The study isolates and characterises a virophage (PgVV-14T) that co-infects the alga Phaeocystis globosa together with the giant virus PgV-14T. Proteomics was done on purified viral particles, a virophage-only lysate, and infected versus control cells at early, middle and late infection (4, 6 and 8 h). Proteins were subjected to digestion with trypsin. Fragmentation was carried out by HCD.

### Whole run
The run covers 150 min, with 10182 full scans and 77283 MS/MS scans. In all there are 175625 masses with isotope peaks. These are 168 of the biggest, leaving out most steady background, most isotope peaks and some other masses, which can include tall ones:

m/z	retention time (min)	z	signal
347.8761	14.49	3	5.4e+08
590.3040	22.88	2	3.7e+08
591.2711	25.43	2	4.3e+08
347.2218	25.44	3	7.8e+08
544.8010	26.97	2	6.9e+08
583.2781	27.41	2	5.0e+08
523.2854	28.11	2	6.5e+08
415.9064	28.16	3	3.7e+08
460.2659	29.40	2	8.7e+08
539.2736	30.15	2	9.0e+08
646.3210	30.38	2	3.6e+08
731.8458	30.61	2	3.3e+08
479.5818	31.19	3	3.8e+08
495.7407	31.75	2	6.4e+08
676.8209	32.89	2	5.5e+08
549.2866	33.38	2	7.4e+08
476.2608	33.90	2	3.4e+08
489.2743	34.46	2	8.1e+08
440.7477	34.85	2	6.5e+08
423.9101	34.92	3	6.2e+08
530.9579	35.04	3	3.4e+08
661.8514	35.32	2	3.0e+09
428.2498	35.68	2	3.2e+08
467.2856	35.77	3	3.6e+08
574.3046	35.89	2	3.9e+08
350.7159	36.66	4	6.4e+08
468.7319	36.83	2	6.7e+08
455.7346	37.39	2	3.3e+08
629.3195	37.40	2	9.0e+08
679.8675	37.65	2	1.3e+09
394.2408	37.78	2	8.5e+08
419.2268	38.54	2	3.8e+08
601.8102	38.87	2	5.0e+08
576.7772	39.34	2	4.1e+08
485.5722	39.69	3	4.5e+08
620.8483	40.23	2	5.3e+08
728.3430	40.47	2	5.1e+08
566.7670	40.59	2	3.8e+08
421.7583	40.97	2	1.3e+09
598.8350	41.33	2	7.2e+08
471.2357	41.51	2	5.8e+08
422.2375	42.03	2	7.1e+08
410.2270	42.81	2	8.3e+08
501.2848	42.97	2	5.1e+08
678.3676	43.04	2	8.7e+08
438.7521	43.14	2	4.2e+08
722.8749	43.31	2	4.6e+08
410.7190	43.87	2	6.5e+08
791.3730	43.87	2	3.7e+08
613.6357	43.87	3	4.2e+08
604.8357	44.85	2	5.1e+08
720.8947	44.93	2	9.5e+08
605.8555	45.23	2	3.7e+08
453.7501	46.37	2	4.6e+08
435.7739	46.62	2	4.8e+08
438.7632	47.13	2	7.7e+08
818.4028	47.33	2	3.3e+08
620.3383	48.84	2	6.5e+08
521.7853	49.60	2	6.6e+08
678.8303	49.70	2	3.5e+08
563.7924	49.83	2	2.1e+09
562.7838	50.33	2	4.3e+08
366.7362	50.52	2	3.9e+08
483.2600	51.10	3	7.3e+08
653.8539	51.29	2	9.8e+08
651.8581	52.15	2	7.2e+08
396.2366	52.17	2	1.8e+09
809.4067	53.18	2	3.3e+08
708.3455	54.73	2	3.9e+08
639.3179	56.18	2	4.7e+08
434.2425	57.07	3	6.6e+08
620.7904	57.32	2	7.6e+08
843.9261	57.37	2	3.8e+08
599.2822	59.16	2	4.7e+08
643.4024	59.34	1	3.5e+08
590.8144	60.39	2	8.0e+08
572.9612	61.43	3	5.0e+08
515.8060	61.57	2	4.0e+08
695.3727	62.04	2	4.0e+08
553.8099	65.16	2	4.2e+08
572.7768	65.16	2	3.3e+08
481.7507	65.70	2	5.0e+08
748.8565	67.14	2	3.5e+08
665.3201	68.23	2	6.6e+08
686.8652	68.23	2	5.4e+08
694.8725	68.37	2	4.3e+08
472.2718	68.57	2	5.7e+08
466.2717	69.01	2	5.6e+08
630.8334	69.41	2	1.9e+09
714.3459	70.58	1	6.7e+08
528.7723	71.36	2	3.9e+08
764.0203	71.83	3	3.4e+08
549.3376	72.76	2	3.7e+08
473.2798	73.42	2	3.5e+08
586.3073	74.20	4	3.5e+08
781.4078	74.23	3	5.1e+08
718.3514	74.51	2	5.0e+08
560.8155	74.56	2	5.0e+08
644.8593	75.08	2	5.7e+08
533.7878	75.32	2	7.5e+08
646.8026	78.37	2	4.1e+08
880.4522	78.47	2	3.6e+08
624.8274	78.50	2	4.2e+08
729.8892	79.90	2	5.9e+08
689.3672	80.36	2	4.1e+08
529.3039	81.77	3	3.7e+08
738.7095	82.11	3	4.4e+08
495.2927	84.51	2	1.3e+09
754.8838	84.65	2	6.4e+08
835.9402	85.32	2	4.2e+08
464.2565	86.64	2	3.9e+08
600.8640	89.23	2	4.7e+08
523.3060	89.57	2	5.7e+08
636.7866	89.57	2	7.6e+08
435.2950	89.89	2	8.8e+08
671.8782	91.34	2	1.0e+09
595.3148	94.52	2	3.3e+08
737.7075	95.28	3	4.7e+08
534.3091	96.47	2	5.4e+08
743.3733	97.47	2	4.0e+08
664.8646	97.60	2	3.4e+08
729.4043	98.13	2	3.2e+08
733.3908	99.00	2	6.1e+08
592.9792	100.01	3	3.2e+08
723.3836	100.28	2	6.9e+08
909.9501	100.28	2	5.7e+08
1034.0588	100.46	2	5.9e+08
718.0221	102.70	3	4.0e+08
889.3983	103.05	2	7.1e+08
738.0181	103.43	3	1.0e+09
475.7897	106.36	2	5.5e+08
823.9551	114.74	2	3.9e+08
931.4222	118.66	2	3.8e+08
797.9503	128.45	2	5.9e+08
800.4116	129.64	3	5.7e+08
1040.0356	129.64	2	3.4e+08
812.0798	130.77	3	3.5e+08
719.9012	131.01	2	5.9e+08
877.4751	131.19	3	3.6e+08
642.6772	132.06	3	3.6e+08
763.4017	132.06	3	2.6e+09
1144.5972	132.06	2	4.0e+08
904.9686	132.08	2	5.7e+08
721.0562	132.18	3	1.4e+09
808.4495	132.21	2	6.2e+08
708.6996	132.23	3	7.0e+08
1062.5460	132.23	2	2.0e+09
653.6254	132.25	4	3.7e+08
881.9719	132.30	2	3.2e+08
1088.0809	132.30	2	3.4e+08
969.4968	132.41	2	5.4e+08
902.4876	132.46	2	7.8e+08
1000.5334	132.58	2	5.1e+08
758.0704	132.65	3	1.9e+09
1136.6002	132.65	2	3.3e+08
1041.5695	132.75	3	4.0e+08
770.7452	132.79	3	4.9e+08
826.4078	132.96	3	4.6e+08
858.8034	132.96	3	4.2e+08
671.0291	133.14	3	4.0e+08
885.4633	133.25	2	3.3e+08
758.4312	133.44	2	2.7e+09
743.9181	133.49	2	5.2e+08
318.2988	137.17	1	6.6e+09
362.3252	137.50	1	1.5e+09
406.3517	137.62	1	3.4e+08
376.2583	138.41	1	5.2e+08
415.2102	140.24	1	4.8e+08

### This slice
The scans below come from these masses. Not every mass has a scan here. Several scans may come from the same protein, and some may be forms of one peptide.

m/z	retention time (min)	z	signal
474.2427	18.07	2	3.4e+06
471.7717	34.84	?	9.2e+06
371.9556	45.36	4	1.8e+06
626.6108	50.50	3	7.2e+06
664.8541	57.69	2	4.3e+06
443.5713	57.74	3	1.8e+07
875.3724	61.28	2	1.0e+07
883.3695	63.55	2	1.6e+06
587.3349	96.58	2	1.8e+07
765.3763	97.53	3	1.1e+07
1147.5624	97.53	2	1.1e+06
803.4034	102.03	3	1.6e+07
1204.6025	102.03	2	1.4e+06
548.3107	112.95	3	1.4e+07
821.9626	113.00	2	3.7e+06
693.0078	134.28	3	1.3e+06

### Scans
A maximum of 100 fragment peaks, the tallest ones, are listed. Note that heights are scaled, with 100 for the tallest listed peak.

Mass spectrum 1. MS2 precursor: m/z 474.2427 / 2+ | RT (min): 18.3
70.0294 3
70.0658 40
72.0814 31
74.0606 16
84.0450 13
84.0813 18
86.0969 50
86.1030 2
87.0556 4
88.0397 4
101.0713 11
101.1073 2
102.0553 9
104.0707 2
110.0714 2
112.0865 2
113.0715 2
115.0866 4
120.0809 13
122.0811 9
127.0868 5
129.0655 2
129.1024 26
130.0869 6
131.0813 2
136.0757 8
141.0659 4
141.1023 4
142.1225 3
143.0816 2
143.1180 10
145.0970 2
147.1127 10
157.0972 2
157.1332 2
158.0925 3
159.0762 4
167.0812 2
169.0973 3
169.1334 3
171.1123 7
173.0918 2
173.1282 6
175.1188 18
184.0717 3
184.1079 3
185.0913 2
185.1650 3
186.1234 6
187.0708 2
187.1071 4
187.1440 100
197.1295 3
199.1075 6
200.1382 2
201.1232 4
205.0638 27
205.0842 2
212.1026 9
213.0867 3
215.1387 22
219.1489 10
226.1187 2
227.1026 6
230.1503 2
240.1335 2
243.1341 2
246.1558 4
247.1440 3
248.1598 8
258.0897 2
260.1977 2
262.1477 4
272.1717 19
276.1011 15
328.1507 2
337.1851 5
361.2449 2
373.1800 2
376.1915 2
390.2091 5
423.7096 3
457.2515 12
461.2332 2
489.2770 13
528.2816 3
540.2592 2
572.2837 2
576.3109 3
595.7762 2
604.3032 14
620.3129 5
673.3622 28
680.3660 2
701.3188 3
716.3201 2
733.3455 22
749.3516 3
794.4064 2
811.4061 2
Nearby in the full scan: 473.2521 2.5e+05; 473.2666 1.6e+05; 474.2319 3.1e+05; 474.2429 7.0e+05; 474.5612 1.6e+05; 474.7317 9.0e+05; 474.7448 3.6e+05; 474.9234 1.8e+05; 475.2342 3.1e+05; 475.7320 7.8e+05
Peak labels: y1 +R at 175.1188; y2 +S at 262.1477; y3 +Q at 390.2091; y4 +V at 489.2770; y5 +D at 604.3032; y6 +E at 733.3455; b2 +TL at 215.1387; y1-NH3 at 158.0925; y3-NH3 at 373.1800; y6-NH3 at 716.3201; b2-H2O at 197.1295; a1 at 74.0606; a2 at 187.1440; immonium V at 72.0814; immonium E-H2O at 84.0450; immonium L/I at 86.0969; immonium D at 88.0397; immonium Q at 101.0713; immonium E at 102.0553; immonium R-NH3 at 112.0865
Best hit: TLEDVQSR 99%
Protein: RNA helicase (PANT1444_LOCUS2960, A0A7S0HC35, Phaeocystis antarctica)

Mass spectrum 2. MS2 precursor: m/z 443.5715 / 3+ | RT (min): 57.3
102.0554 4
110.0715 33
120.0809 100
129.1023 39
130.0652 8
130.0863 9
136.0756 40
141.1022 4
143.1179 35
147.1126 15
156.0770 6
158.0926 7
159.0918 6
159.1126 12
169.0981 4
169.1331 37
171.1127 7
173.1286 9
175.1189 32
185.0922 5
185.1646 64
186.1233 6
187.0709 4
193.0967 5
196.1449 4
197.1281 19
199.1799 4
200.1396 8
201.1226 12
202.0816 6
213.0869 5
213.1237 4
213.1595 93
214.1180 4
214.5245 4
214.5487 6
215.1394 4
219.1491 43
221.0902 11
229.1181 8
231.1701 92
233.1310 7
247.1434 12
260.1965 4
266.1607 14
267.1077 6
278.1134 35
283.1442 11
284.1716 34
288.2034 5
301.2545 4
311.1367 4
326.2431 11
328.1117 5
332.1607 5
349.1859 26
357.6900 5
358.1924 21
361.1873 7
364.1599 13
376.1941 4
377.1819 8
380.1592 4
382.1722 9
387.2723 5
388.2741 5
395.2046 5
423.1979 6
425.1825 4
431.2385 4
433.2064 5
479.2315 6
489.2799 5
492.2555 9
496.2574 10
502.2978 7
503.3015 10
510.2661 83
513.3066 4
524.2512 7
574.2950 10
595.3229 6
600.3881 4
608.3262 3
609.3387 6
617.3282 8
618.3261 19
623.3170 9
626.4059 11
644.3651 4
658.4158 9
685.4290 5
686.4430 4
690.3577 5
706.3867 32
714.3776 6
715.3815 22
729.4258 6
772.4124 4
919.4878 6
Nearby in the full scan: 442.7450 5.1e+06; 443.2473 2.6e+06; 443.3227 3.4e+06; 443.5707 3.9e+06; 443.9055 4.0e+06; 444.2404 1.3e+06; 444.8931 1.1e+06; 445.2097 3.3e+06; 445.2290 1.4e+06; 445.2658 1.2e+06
Peak labels: y1 +K at 147.1126; y2 +H at 284.1716; y4 +PE at 510.2661; y5 +V at 609.3387; y6 +P at 706.3867; b2 +VF at 247.1434; b5 +YGG at 524.2512; b6 +V at 623.3170; y1-H2O at 129.1023; y1-NH3 at 130.0863; y2-H2O at 266.1607; y3-H2O at 395.2046; y4-H2O at 492.2555; a2 at 219.1491; a5 at 496.2574; a6 at 595.3229; internal GGV at 214.1180; internal YGG at 278.1134; internal PEH at 364.1599; internal YGGV at 377.1819; internal FYGG at 425.1825; immonium E at 102.0554; immonium H at 110.0715; immonium F at 120.0809; immonium Y at 136.0756
Best hit: VFYGGVPVPEHK 99%
Protein: RNA helicase (PANT1444_LOCUS2960, A0A7S0HC35, Phaeocystis antarctica)

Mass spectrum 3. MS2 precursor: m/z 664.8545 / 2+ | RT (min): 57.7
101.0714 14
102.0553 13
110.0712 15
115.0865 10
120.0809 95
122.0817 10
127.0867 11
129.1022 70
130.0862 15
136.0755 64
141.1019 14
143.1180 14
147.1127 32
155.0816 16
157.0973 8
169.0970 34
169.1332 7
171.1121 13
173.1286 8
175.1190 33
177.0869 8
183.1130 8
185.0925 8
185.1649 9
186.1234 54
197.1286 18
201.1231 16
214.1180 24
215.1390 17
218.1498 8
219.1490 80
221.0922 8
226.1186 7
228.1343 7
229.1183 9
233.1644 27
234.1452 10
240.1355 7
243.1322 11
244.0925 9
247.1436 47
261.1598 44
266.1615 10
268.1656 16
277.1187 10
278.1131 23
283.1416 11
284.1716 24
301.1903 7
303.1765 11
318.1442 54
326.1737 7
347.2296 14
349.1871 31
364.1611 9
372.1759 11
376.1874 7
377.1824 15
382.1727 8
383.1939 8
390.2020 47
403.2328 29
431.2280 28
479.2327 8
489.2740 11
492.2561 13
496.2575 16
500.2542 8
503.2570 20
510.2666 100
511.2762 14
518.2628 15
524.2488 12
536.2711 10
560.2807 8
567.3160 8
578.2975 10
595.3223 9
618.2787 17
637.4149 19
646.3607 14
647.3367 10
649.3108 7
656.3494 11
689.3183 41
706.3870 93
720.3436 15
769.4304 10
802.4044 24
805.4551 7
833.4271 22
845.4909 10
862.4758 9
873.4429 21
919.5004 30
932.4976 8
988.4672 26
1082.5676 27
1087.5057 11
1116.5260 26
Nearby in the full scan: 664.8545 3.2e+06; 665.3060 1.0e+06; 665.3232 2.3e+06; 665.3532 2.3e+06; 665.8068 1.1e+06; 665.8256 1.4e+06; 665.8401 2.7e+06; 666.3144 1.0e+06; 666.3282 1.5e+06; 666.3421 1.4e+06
The same neutral mass as scan 2, in a different charge state and at about the same time. Recurring here: that scan's b2, b5, y1, y2, y4 and y6.
Peak labels: y1 +K at 147.1127; y2 +H at 284.1716; y4 +PE at 510.2666; y6 +PV at 706.3870; y7 +V at 805.4551; y7++ at 403.2328; y8 +G at 862.4758; y9 +G at 919.5004; y10 +Y at 1082.5676; b2 +VF at 247.1436; b5 +YGG at 524.2488; y1-H2O at 129.1022; y1-NH3 at 130.0862; y2-H2O at 266.1615; y4-H2O at 492.2561; a2 at 219.1490; a5 at 496.2575; internal YGG at 278.1131; internal PEH at 364.1611; internal YGGV at 377.1824; internal PVPEH at 560.2807; immonium E at 102.0553; immonium H at 110.0712; immonium F at 120.0809; immonium Y at 136.0755
Best hit: VFYGGVPVPEHK 99%
Protein: RNA helicase (PANT1444_LOCUS2960, A0A7S0HC35, Phaeocystis antarctica)
Probable co-eluting peptide: NVQDAIADAEQR [z=2] - y1 at 175.1190; b2 at 214.1180; y2 at 303.1765; y4 at 503.2570; y6 at 689.3183; y7 at 802.4044; y8 at 873.4429; y9 at 988.4672; y10 at 1116.5260

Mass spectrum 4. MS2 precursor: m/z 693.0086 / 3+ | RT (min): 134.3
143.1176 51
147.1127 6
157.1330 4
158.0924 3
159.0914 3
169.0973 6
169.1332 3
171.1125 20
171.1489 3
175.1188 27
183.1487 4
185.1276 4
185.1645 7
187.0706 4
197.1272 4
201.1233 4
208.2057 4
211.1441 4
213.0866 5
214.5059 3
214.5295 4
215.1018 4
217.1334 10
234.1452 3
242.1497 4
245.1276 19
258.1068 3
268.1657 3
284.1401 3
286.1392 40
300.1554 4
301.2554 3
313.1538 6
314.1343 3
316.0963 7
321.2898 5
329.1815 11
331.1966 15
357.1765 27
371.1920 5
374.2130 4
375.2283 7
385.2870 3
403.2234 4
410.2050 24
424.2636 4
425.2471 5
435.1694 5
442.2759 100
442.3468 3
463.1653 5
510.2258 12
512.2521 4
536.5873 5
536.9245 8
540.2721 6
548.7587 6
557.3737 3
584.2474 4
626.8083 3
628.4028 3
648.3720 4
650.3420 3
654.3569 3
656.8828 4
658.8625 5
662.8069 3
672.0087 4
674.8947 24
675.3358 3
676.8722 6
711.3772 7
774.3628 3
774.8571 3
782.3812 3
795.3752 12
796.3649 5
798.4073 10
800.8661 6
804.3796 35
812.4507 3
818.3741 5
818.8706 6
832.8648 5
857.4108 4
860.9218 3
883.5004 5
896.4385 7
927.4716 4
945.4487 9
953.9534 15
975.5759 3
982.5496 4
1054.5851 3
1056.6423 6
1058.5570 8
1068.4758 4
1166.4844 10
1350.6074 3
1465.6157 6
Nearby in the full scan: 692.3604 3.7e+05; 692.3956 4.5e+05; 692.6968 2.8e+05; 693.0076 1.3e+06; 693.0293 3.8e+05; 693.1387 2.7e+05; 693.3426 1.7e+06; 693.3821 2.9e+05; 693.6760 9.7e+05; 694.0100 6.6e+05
Peak labels: no assignments
Best hit: no confident match

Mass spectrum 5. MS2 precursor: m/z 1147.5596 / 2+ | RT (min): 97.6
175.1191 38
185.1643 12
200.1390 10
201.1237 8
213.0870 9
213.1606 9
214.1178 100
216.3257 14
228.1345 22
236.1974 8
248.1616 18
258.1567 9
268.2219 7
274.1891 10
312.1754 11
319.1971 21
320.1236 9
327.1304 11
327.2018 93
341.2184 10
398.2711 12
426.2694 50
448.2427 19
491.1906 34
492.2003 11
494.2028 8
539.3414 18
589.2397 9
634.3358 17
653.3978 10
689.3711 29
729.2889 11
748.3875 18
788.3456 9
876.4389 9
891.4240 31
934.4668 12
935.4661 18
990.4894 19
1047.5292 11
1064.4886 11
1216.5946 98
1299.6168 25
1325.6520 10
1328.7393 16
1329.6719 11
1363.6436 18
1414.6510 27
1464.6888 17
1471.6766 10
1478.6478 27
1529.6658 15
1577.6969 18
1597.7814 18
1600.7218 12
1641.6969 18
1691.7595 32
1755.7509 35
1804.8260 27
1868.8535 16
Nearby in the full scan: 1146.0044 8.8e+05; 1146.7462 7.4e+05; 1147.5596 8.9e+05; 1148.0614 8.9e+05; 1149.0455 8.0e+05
Peak labels: y1 +R at 175.1191; y2 +H at 312.1754; y5 +TYL at 689.3711; y7 +SD at 891.4240; y8 +V at 990.4894; y10 +PE at 1216.5946; y11 +M(ox) at 1363.6436; y12 +D at 1478.6478; y13 +Y at 1641.6969; y14 +N at 1755.7509; y15 +I at 1868.8535; b2 +VN at 214.1178; b3 +I at 327.2018; b4 +V at 426.2694; b6 +IN at 653.3978; y12-CH4SO at 1414.6510; y14-CH4SO at 1691.7595; internal IV-CO at 185.1643; internal NI-CO at 200.1390; internal IV at 213.1606; internal NI at 228.1345
Best hit: VNIVINYDM(ox)PEVSDTYLHR 99%
Protein: RNA helicase (PANT1444_LOCUS2960, A0A7S0HC35, Phaeocystis antarctica)

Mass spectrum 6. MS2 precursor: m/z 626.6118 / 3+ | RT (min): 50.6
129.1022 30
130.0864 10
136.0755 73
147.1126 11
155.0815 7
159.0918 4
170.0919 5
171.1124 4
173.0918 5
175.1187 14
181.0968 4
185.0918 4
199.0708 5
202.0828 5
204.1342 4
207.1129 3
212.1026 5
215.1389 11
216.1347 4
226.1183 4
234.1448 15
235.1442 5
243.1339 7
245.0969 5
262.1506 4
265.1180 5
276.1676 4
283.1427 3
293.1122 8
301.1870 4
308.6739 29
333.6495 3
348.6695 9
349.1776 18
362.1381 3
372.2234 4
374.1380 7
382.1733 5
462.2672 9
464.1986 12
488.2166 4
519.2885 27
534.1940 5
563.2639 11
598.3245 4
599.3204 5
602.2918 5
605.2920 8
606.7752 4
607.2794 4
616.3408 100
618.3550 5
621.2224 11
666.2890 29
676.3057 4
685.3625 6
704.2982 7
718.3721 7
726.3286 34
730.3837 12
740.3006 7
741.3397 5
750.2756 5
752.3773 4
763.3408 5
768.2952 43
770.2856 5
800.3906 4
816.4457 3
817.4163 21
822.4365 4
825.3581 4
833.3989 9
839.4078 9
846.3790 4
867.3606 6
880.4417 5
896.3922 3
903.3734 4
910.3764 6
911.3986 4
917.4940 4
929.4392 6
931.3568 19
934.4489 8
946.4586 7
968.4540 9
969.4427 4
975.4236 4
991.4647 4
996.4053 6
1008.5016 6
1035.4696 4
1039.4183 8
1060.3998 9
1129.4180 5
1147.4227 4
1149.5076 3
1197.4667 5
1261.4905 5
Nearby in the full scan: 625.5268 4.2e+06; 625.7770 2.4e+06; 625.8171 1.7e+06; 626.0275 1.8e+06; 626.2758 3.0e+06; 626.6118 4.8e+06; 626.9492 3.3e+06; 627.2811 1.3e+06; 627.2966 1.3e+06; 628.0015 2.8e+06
Peak labels: y1 +K at 147.1126; y2 +S at 234.1448; y4 +DD at 464.1986; y5 +V at 563.2639; y6 +Y at 726.3286; y7 +I at 839.4078; y8 +E at 968.4540; y10++ +PM(ox) at 606.7752; b2 +KF at 276.1676; b3++ +M(ox) at 212.1026; b5 +QD at 666.2890; b5++ at 333.6495; b6 +P at 763.3408; b6++ at 382.1733; b7 +M(ox) at 910.3764; b8 +E at 1039.4183; y1-H2O at 129.1022; y1-NH3 at 130.0864; y2-H2O at 216.1347; b5-CH4SO at 602.2918; b7-CH4SO at 846.3790; b8-CH4SO at 975.4236; internal PM(ox)E at 374.1380; immonium Y at 136.0755; y10++ iso1 at 607.2794
Best hit: KFM(ox)QDPM(ox)EIYVDDSK 99%
Protein: RNA helicase (PANT1444_LOCUS2960, A0A7S0HC35, Phaeocystis antarctica)
Probable co-eluting peptide: DRM(ox)DSFYESNPGLSSR [z=3] - y1 at 175.1187; y2 at 262.1506; y4 at 462.2672; y5 at 519.2885; b4 at 534.1940; y6 at 616.3408; y7 at 730.3837; b6 at 768.2952; y8 at 817.4163; b7 at 931.3568; y9 at 946.4586; b8 at 1060.3998

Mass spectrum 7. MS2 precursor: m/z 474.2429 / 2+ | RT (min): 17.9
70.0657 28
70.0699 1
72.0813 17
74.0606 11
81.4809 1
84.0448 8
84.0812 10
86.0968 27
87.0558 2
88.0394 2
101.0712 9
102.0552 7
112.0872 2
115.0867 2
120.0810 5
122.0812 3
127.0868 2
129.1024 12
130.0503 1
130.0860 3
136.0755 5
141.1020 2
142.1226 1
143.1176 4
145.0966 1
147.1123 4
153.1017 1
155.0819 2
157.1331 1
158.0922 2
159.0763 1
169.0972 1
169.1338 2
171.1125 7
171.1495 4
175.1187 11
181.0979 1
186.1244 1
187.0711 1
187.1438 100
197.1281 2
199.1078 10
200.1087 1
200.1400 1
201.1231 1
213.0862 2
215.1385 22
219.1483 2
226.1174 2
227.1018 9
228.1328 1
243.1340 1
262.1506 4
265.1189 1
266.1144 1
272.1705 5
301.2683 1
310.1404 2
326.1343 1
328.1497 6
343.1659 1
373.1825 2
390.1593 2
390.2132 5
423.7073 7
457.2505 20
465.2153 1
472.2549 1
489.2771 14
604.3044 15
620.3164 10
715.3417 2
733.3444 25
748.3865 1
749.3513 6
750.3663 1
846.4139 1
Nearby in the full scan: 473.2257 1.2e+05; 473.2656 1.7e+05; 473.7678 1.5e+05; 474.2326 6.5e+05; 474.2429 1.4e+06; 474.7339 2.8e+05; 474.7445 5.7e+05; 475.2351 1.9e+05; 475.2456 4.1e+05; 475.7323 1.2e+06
The same precursor as scan 1 and at about the same time. Recurring here: scan 1's b2, y1, y2, y3, y4, y5 and y6.
Peak labels: y1 +R at 175.1187; y2 +S at 262.1506; y3 +Q at 390.2132; y4 +V at 489.2771; y5 +D at 604.3044; y6 +E at 733.3444; b2 +TL at 215.1385; y1-NH3 at 158.0922; y3-NH3 at 373.1825; y4-NH3 at 472.2549; y6-H2O at 715.3417; b2-H2O at 197.1281; a1 at 74.0606; a2 at 187.1438; internal VQ-CO at 200.1400; internal VQ at 228.1328; internal LE at 243.1340; immonium V at 72.0813; immonium E-H2O at 84.0448; immonium L/I at 86.0968; immonium D at 88.0394; immonium Q at 101.0712; immonium E at 102.0552; immonium R-NH3 at 112.0872
Best hit: TLEDVQSR 99%
Protein: RNA helicase (PANT1444_LOCUS2960, A0A7S0HC35, Phaeocystis antarctica)

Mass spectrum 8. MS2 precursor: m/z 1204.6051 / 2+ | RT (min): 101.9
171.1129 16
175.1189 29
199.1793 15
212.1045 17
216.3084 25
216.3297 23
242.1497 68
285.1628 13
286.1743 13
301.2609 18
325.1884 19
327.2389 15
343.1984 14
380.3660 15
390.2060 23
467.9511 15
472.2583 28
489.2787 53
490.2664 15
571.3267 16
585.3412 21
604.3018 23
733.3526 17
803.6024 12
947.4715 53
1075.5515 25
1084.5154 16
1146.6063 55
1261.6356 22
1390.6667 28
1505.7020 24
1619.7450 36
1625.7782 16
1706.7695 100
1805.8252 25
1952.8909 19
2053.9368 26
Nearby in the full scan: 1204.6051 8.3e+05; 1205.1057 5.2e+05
Relative to scan 7, the neutral mass is about 1460.72 Da heavier. The peaks in common include scan 7's y1, y3, y4, y5 and y6.
Peak labels: y1 +R at 175.1189; y3 +QS at 390.2060; y4 +V at 489.2787; y5 +D at 604.3018; y6 +E at 733.3526; y8 +TL at 947.4715; y10 +AK at 1146.6063; y11 +D at 1261.6356; y12 +E at 1390.6667; y13 +D at 1505.7020; y14 +N at 1619.7450; y15 +S at 1706.7695; y16 +V at 1805.8252; y17 +F at 1952.8909; y18 +T at 2053.9368; b2 +GL at 171.1129; b3 +A at 242.1497; y4-NH3 at 472.2583; b6-H2O at 585.3412; internal AIT at 286.1743
Best hit: GLAITFVSNDEDAKTLEDVQSR 99%
Protein: RNA helicase (PANT1444_LOCUS2960, A0A7S0HC35, Phaeocystis antarctica)

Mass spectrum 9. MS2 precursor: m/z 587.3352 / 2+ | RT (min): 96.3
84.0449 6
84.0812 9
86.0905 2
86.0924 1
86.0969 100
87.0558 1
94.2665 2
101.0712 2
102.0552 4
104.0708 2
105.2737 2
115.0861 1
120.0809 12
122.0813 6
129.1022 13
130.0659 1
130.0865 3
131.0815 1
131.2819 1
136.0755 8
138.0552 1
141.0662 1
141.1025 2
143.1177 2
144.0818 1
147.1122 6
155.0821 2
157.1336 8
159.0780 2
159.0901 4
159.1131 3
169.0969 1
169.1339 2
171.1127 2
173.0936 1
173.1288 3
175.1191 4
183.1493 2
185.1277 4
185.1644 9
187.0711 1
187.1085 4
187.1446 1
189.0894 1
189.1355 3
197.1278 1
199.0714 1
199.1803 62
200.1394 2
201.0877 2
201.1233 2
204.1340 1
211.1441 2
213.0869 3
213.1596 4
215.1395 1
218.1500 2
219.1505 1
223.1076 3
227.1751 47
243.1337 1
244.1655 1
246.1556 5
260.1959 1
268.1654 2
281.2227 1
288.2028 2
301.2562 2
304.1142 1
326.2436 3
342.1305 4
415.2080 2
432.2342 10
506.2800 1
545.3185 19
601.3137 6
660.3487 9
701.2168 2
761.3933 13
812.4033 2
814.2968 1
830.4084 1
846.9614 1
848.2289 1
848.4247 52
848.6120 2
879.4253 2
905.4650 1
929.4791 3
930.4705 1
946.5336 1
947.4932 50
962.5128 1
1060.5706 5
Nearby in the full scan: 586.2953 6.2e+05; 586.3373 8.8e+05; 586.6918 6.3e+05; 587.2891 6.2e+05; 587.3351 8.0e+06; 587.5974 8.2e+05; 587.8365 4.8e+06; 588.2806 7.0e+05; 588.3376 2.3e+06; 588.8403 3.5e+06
Peak labels: y1 +R(me) at 189.1355; y2 +G at 246.1556; y3 +W at 432.2342; y4 +I at 545.3185; y5 +D at 660.3487; y6 +T at 761.3933; y7 +S at 848.4247; y8 +V at 947.4932; y9 +L at 1060.5706; b2 +IL at 227.1751; b3 +V at 326.2436; y3-NH3 at 415.2080; y7-H2O at 830.4084; y8-H2O at 929.4791; y8-NH3 at 930.4705; a2 at 199.1803; internal VS-CO at 159.1131; internal VS-H2O at 169.0969; internal LV-CO at 185.1644; internal VS at 187.1085; internal LV at 213.1596; internal STD at 304.1142; immonium L/I at 86.0969; immonium W at 159.0901
Best hit: ILVSTDIWGR(me) 85%
Protein: RNA helicase (PANT1444_LOCUS2960, A0A7S0HC35, Phaeocystis antarctica)

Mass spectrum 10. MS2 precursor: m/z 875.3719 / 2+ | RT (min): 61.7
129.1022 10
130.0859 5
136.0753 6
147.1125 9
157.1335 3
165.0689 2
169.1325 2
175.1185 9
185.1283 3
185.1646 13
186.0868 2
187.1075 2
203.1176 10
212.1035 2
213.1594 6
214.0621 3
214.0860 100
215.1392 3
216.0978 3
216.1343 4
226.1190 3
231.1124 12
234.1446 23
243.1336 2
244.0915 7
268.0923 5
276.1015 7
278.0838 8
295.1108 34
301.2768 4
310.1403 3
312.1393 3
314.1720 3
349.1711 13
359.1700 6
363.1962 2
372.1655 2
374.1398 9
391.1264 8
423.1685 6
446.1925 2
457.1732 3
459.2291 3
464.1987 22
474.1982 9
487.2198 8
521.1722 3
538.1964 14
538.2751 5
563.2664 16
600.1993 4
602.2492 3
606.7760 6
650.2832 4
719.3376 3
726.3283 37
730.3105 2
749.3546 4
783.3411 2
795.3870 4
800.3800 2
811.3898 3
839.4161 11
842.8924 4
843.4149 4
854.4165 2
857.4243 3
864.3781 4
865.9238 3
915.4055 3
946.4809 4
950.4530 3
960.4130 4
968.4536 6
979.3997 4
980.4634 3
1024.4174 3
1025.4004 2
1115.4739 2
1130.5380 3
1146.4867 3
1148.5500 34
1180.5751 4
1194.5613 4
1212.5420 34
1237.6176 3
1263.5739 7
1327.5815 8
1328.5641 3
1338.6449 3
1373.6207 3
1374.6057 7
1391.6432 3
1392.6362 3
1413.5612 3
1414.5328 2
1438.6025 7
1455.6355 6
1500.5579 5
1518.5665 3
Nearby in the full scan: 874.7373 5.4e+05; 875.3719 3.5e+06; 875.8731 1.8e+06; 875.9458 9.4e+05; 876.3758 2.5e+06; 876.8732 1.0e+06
Relative to scan 6, this peptide measures about 128.08 Da lighter. The peaks in common include scan 6's y1, y2, y4, y5, y6, y7, y8 and y10++. Moved by the same mass: scan 6's b5 to 538.1964 (b4 here).
Peak labels: y1 +K at 147.1125; y2 +S at 234.1446; y3 +D at 349.1711; y4 +D at 464.1987; y5 +V at 563.2664; y6 +Y at 726.3283; y7 +I at 839.4161; y8 +E at 968.4536; y10 +PM(ox) at 1212.5420; y10++ at 606.7760; y11 +D at 1327.5815; y12 +Q at 1455.6355; b2 +FM(ox) at 295.1108; b3 +Q at 423.1685; b4 +D at 538.1964; b8 at 1024.4174; y1-H2O at 129.1022; y1-NH3 at 130.0859; y2-H2O at 216.1343; y4-H2O at 446.1925; y8-H2O at 950.4530; y10-CH4SO at 1148.5500; y11-CH4SO at 1263.5739; y12-NH3 at 1438.6025; b2-CH4SO at 231.1124; b3-CH4SO at 359.1700; b4-CH4SO at 474.1982; b4-NH3 at 521.1722; b8-CH4SO at 960.4130; internal PM(ox)E at 374.1398; internal M(ox)QD at 391.1264; internal PM(ox)EI at 487.2198; internal PM(ox)EIY at 650.2832; internal PM(ox)EIYV at 749.3546; immonium Y at 136.0753
Best hit: FM(ox)QDPM(ox)EIYVDDSK 99%
Protein: RNA helicase (PANT1444_LOCUS2960, A0A7S0HC35, Phaeocystis antarctica)

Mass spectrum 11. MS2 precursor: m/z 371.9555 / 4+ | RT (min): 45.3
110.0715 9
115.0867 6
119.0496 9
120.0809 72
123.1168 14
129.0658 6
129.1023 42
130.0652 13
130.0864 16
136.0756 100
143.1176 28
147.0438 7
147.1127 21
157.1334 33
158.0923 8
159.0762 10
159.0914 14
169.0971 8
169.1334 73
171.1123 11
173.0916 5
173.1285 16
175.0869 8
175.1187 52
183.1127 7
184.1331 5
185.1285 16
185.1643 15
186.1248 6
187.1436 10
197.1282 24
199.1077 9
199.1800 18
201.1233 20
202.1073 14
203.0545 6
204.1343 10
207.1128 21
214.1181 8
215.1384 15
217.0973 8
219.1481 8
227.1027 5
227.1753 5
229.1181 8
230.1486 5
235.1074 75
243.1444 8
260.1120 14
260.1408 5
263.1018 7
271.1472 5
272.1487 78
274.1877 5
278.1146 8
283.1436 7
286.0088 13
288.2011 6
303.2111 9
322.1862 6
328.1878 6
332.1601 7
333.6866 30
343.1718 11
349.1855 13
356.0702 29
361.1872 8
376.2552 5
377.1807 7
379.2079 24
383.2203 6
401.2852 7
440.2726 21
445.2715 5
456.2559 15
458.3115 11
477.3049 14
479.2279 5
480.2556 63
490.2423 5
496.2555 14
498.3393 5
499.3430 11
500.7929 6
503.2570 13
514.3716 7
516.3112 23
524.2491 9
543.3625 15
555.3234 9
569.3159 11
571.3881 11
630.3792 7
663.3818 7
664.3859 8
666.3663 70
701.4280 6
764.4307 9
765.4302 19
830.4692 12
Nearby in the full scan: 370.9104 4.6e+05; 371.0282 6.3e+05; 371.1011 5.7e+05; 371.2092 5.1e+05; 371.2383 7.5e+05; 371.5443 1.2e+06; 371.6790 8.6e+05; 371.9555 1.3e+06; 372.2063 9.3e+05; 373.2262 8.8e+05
Against scan 3, the neutral mass is about 156.10 Da heavier. The peaks in common include scan 3's b5. Shifted by that mass: scan 3's y1 to 303.2111 (y2 here), y2 to 440.2726 (y3 here), y4 to 666.3663 (y5 here).
Peak labels: y1 +R at 175.1187; y2 +K at 303.2111; y3 +H at 440.2726; y4 +E at 569.3159; y5 +P at 666.3663; y5++ at 333.6866; y6 +V at 765.4302; y6++ at 383.2203; b5 at 524.2491; y1-NH3 at 158.0923; a2 at 219.1481; a5 at 496.2555; internal GGV at 214.1181; internal YGG at 278.1146; internal YGGV at 377.1807; immonium H at 110.0715; immonium F at 120.0809; immonium Y at 136.0756
Best hit: VFYGGVPVPEHKR 99%
Protein: RNA helicase (PANT1444_LOCUS2960, A0A7S0HC35, Phaeocystis antarctica)

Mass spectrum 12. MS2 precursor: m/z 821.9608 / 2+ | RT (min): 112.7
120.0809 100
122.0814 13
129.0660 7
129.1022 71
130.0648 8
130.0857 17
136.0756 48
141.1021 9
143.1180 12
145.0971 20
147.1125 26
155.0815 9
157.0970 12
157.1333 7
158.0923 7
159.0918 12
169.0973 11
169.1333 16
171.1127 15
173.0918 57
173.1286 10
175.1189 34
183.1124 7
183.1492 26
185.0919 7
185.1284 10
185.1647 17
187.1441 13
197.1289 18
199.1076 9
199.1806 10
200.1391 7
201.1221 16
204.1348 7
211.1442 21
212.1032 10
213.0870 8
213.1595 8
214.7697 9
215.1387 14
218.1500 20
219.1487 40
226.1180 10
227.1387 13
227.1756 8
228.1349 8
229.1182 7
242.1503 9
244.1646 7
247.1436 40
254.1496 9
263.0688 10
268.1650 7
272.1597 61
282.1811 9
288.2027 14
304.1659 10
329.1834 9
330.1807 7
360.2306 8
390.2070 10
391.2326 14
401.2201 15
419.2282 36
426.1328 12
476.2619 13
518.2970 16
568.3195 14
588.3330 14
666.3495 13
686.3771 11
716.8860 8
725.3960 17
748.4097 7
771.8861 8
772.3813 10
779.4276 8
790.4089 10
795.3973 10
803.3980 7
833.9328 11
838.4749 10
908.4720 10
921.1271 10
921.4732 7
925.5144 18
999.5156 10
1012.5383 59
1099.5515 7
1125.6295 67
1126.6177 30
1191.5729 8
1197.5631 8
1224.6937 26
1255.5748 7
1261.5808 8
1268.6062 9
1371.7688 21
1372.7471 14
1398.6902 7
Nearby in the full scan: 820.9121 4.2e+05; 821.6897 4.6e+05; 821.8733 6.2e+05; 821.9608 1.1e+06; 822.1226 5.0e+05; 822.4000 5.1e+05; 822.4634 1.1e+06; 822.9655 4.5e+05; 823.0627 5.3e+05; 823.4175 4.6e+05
Peak labels: y1 +K at 147.1125; y2 +A at 218.1500; y5 +QLE at 588.3330; y6 +H at 725.3960; y7 +L at 838.4749; y8 +S at 925.5144; y9 +S at 1012.5383; y10 +L at 1125.6295; y11 +V at 1224.6937; y12 +F at 1371.7688; y12++ at 686.3771; b2 +TA at 173.0918; b3 +V at 272.1597; b4 +F at 419.2282; b5 +V at 518.2970; y1-H2O at 129.1022; y1-NH3 at 130.0857; y2-H2O at 200.1391; y2-NH3 at 201.1221; y3-H2O at 329.1834; y8-NH3 at 908.4720; b2-H2O at 155.0815; b3-H2O at 254.1496; b4-H2O at 401.2201; a2 at 145.0971; a3 at 244.1646; a4 at 391.2326; internal AV-CO at 143.1180; internal AV at 171.1127; internal VL-CO at 185.1647; internal VL at 213.1595; internal VF-CO at 219.1487; internal QL at 242.1503; internal VF at 247.1436; internal FVL at 360.2306; immonium F at 120.0809
Best hit: TAVFVLSSLHQLEAK 99%
Protein: RNA helicase (PANT1444_LOCUS2960, A0A7S0HC35, Phaeocystis antarctica)

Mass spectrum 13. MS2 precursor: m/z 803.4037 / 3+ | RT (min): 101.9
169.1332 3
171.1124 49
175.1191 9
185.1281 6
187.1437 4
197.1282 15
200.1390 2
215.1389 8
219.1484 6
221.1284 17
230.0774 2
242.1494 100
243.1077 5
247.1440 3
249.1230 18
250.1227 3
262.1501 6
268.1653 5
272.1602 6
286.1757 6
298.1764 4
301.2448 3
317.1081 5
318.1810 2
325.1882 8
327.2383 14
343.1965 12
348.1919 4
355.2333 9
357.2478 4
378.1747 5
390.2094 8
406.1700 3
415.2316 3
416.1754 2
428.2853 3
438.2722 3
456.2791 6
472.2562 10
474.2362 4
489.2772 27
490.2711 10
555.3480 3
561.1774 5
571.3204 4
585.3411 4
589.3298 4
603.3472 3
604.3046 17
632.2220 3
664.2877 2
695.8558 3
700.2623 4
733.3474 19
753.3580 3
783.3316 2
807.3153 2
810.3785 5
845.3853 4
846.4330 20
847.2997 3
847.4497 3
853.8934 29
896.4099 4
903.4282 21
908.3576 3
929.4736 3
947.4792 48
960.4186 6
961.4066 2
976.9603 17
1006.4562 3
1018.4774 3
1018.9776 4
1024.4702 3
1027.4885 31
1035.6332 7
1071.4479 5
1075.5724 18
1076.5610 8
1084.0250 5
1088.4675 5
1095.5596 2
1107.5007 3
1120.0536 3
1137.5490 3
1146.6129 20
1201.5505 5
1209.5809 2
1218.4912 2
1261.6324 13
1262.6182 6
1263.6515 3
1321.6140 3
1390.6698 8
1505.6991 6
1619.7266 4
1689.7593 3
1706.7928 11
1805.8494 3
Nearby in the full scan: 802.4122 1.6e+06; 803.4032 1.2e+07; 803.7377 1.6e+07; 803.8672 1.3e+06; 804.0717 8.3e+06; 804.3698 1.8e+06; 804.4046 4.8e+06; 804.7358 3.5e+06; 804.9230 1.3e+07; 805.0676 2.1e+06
Same neutral mass as scan 8, in a different charge state and at about the same time. The peaks in common include that scan's y6, y8, y10, y11, y12, y13, y15 and y16.
Peak labels: y1 +R at 175.1191; y2 +S at 262.1501; y3 +Q at 390.2094; y4 +V at 489.2772; y5 +D at 604.3046; y6 +E at 733.3474; y7 +L at 846.4330; y8 +T at 947.4792; y8++ at 474.2362; y9 +K at 1075.5724; y10 +A at 1146.6129; y11 +D at 1261.6324; y12 +E at 1390.6698; y13 +D at 1505.6991; y13++ at 753.3580; y14++ +N at 810.3785; y15 +S at 1706.7928; y15++ at 853.8934; y16 +V at 1805.8494; y16++ at 903.4282; y17++ +F at 976.9603; y18++ +T at 1027.4885; y19++ +I at 1084.0250; b2 +GL at 171.1124; b3 +A at 242.1494; b4 +I at 355.2333; b5 +T at 456.2791; b6 +F at 603.3472; y4-NH3 at 472.2562; y8-H2O at 929.4736; y15-NH3 at 1689.7593; y15-NH3++ at 845.3853; y18-H2O++ at 1018.4774; y18-NH3++ at 1018.9776; b5-H2O at 438.2722; b6-H2O at 585.3411; a4 at 327.2383; a5 at 428.2853; internal LA at 185.1281; internal IT-CO at 187.1437; internal IT-H2O at 197.1282; internal AK at 200.1390; internal IT at 215.1389; internal FV-CO at 219.1484; internal TF-CO at 221.1284; internal ND at 230.0774; internal FV at 247.1440; internal TF at 249.1230; internal AIT-H2O at 268.1653; internal AIT at 286.1757; internal SND at 317.1081; internal TFV at 348.1919; internal VSND at 416.1754
Best hit: GLAITFVSNDEDAKTLEDVQSR 99%
Protein: RNA helicase (PANT1444_LOCUS2960, A0A7S0HC35, Phaeocystis antarctica)

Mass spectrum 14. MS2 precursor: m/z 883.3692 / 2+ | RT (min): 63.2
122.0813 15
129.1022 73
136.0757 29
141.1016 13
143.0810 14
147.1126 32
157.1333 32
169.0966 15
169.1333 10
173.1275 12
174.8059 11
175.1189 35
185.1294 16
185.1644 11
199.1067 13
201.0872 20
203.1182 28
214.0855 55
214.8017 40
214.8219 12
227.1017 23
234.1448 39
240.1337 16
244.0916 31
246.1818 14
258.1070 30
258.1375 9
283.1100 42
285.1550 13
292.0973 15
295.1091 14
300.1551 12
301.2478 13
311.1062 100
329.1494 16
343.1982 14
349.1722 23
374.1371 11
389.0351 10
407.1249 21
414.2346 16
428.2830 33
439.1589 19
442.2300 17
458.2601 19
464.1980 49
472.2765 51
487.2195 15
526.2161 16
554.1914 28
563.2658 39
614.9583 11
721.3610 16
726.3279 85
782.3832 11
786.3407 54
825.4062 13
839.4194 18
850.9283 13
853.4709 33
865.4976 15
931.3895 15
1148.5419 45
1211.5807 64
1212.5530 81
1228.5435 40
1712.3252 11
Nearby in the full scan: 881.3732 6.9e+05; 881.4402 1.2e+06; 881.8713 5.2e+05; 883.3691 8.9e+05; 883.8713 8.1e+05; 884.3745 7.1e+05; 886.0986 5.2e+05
Relative to scan 10, this peptide measures about 15.99 Da heavier. Shared peaks include that scan's y1, y2, y3, y4, y5, y6, y7 and y10. Moved by the same mass: scan 10's b2 to 311.1062, b3 to 439.1589, b4 to 554.1914.
Peak labels: y1 +K at 147.1126; y2 +S at 234.1448; y3 +D at 349.1722; y4 +D at 464.1980; y5 +V at 563.2658; y6 +Y at 726.3279; y7 +I at 839.4194; y10 +PM(ox)E at 1212.5530; b2 +FM(diox) at 311.1062; b3 +Q at 439.1589; b4 +D at 554.1914; y1-H2O at 129.1022; y10-CH4SO at 1148.5419; a2 at 283.1100; internal PM(ox)E at 374.1371; internal M(diox)QD at 407.1249; internal PM(ox)EI at 487.2195; immonium Y at 136.0757
Best hit: FM(diox)QDPM(ox)EIYVDDSK 80%; else FM(diox)QDP(ox)MEIYVDDSK 5%
Same sequence; the site is what is uncertain.
Protein: RNA helicase (PANT1444_LOCUS2960, A0A7S0HC35, Phaeocystis antarctica)

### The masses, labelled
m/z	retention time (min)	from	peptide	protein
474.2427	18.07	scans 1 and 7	TLEDVQSR	RNA helicase (A0A7S0HC35)
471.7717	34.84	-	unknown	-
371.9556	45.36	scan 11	VFYGGVPVPEHKR	RNA helicase (A0A7S0HC35)
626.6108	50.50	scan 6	KFM(ox)QDPM(ox)EIYVDDSK	RNA helicase (A0A7S0HC35)
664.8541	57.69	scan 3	VFYGGVPVPEHK	RNA helicase (A0A7S0HC35)
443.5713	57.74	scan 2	VFYGGVPVPEHK	RNA helicase (A0A7S0HC35)
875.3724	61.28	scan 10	FM(ox)QDPM(ox)EIYVDDSK	RNA helicase (A0A7S0HC35)
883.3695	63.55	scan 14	FM(diox)QDPM(ox)EIYVDDSK (site uncertain)	RNA helicase (A0A7S0HC35)
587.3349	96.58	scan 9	ILVSTDIWGR(me)	RNA helicase (A0A7S0HC35)
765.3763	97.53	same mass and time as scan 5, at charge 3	VNIVINYDM(ox)PEVSDTYLHR	RNA helicase (A0A7S0HC35)
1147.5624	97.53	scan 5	VNIVINYDM(ox)PEVSDTYLHR	RNA helicase (A0A7S0HC35)
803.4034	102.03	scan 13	GLAITFVSNDEDAKTLEDVQSR	RNA helicase (A0A7S0HC35)
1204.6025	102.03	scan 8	GLAITFVSNDEDAKTLEDVQSR	RNA helicase (A0A7S0HC35)
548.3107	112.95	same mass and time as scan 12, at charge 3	TAVFVLSSLHQLEAK	RNA helicase (A0A7S0HC35)
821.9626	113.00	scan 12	TAVFVLSSLHQLEAK	RNA helicase (A0A7S0HC35)
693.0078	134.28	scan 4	unknown	-

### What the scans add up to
- Scans 1, 2, 3, 5, 6, 7, 8, 9, 10, 11, 12, 13 and 14: 9 peptides of RNA helicase (PANT1444_LOCUS2960, A0A7S0HC35, Phaeocystis antarctica). These scans cover residues 109-123, 160-172, 254-268, 352-361, 368-386 and 397-418 of its 438 residues.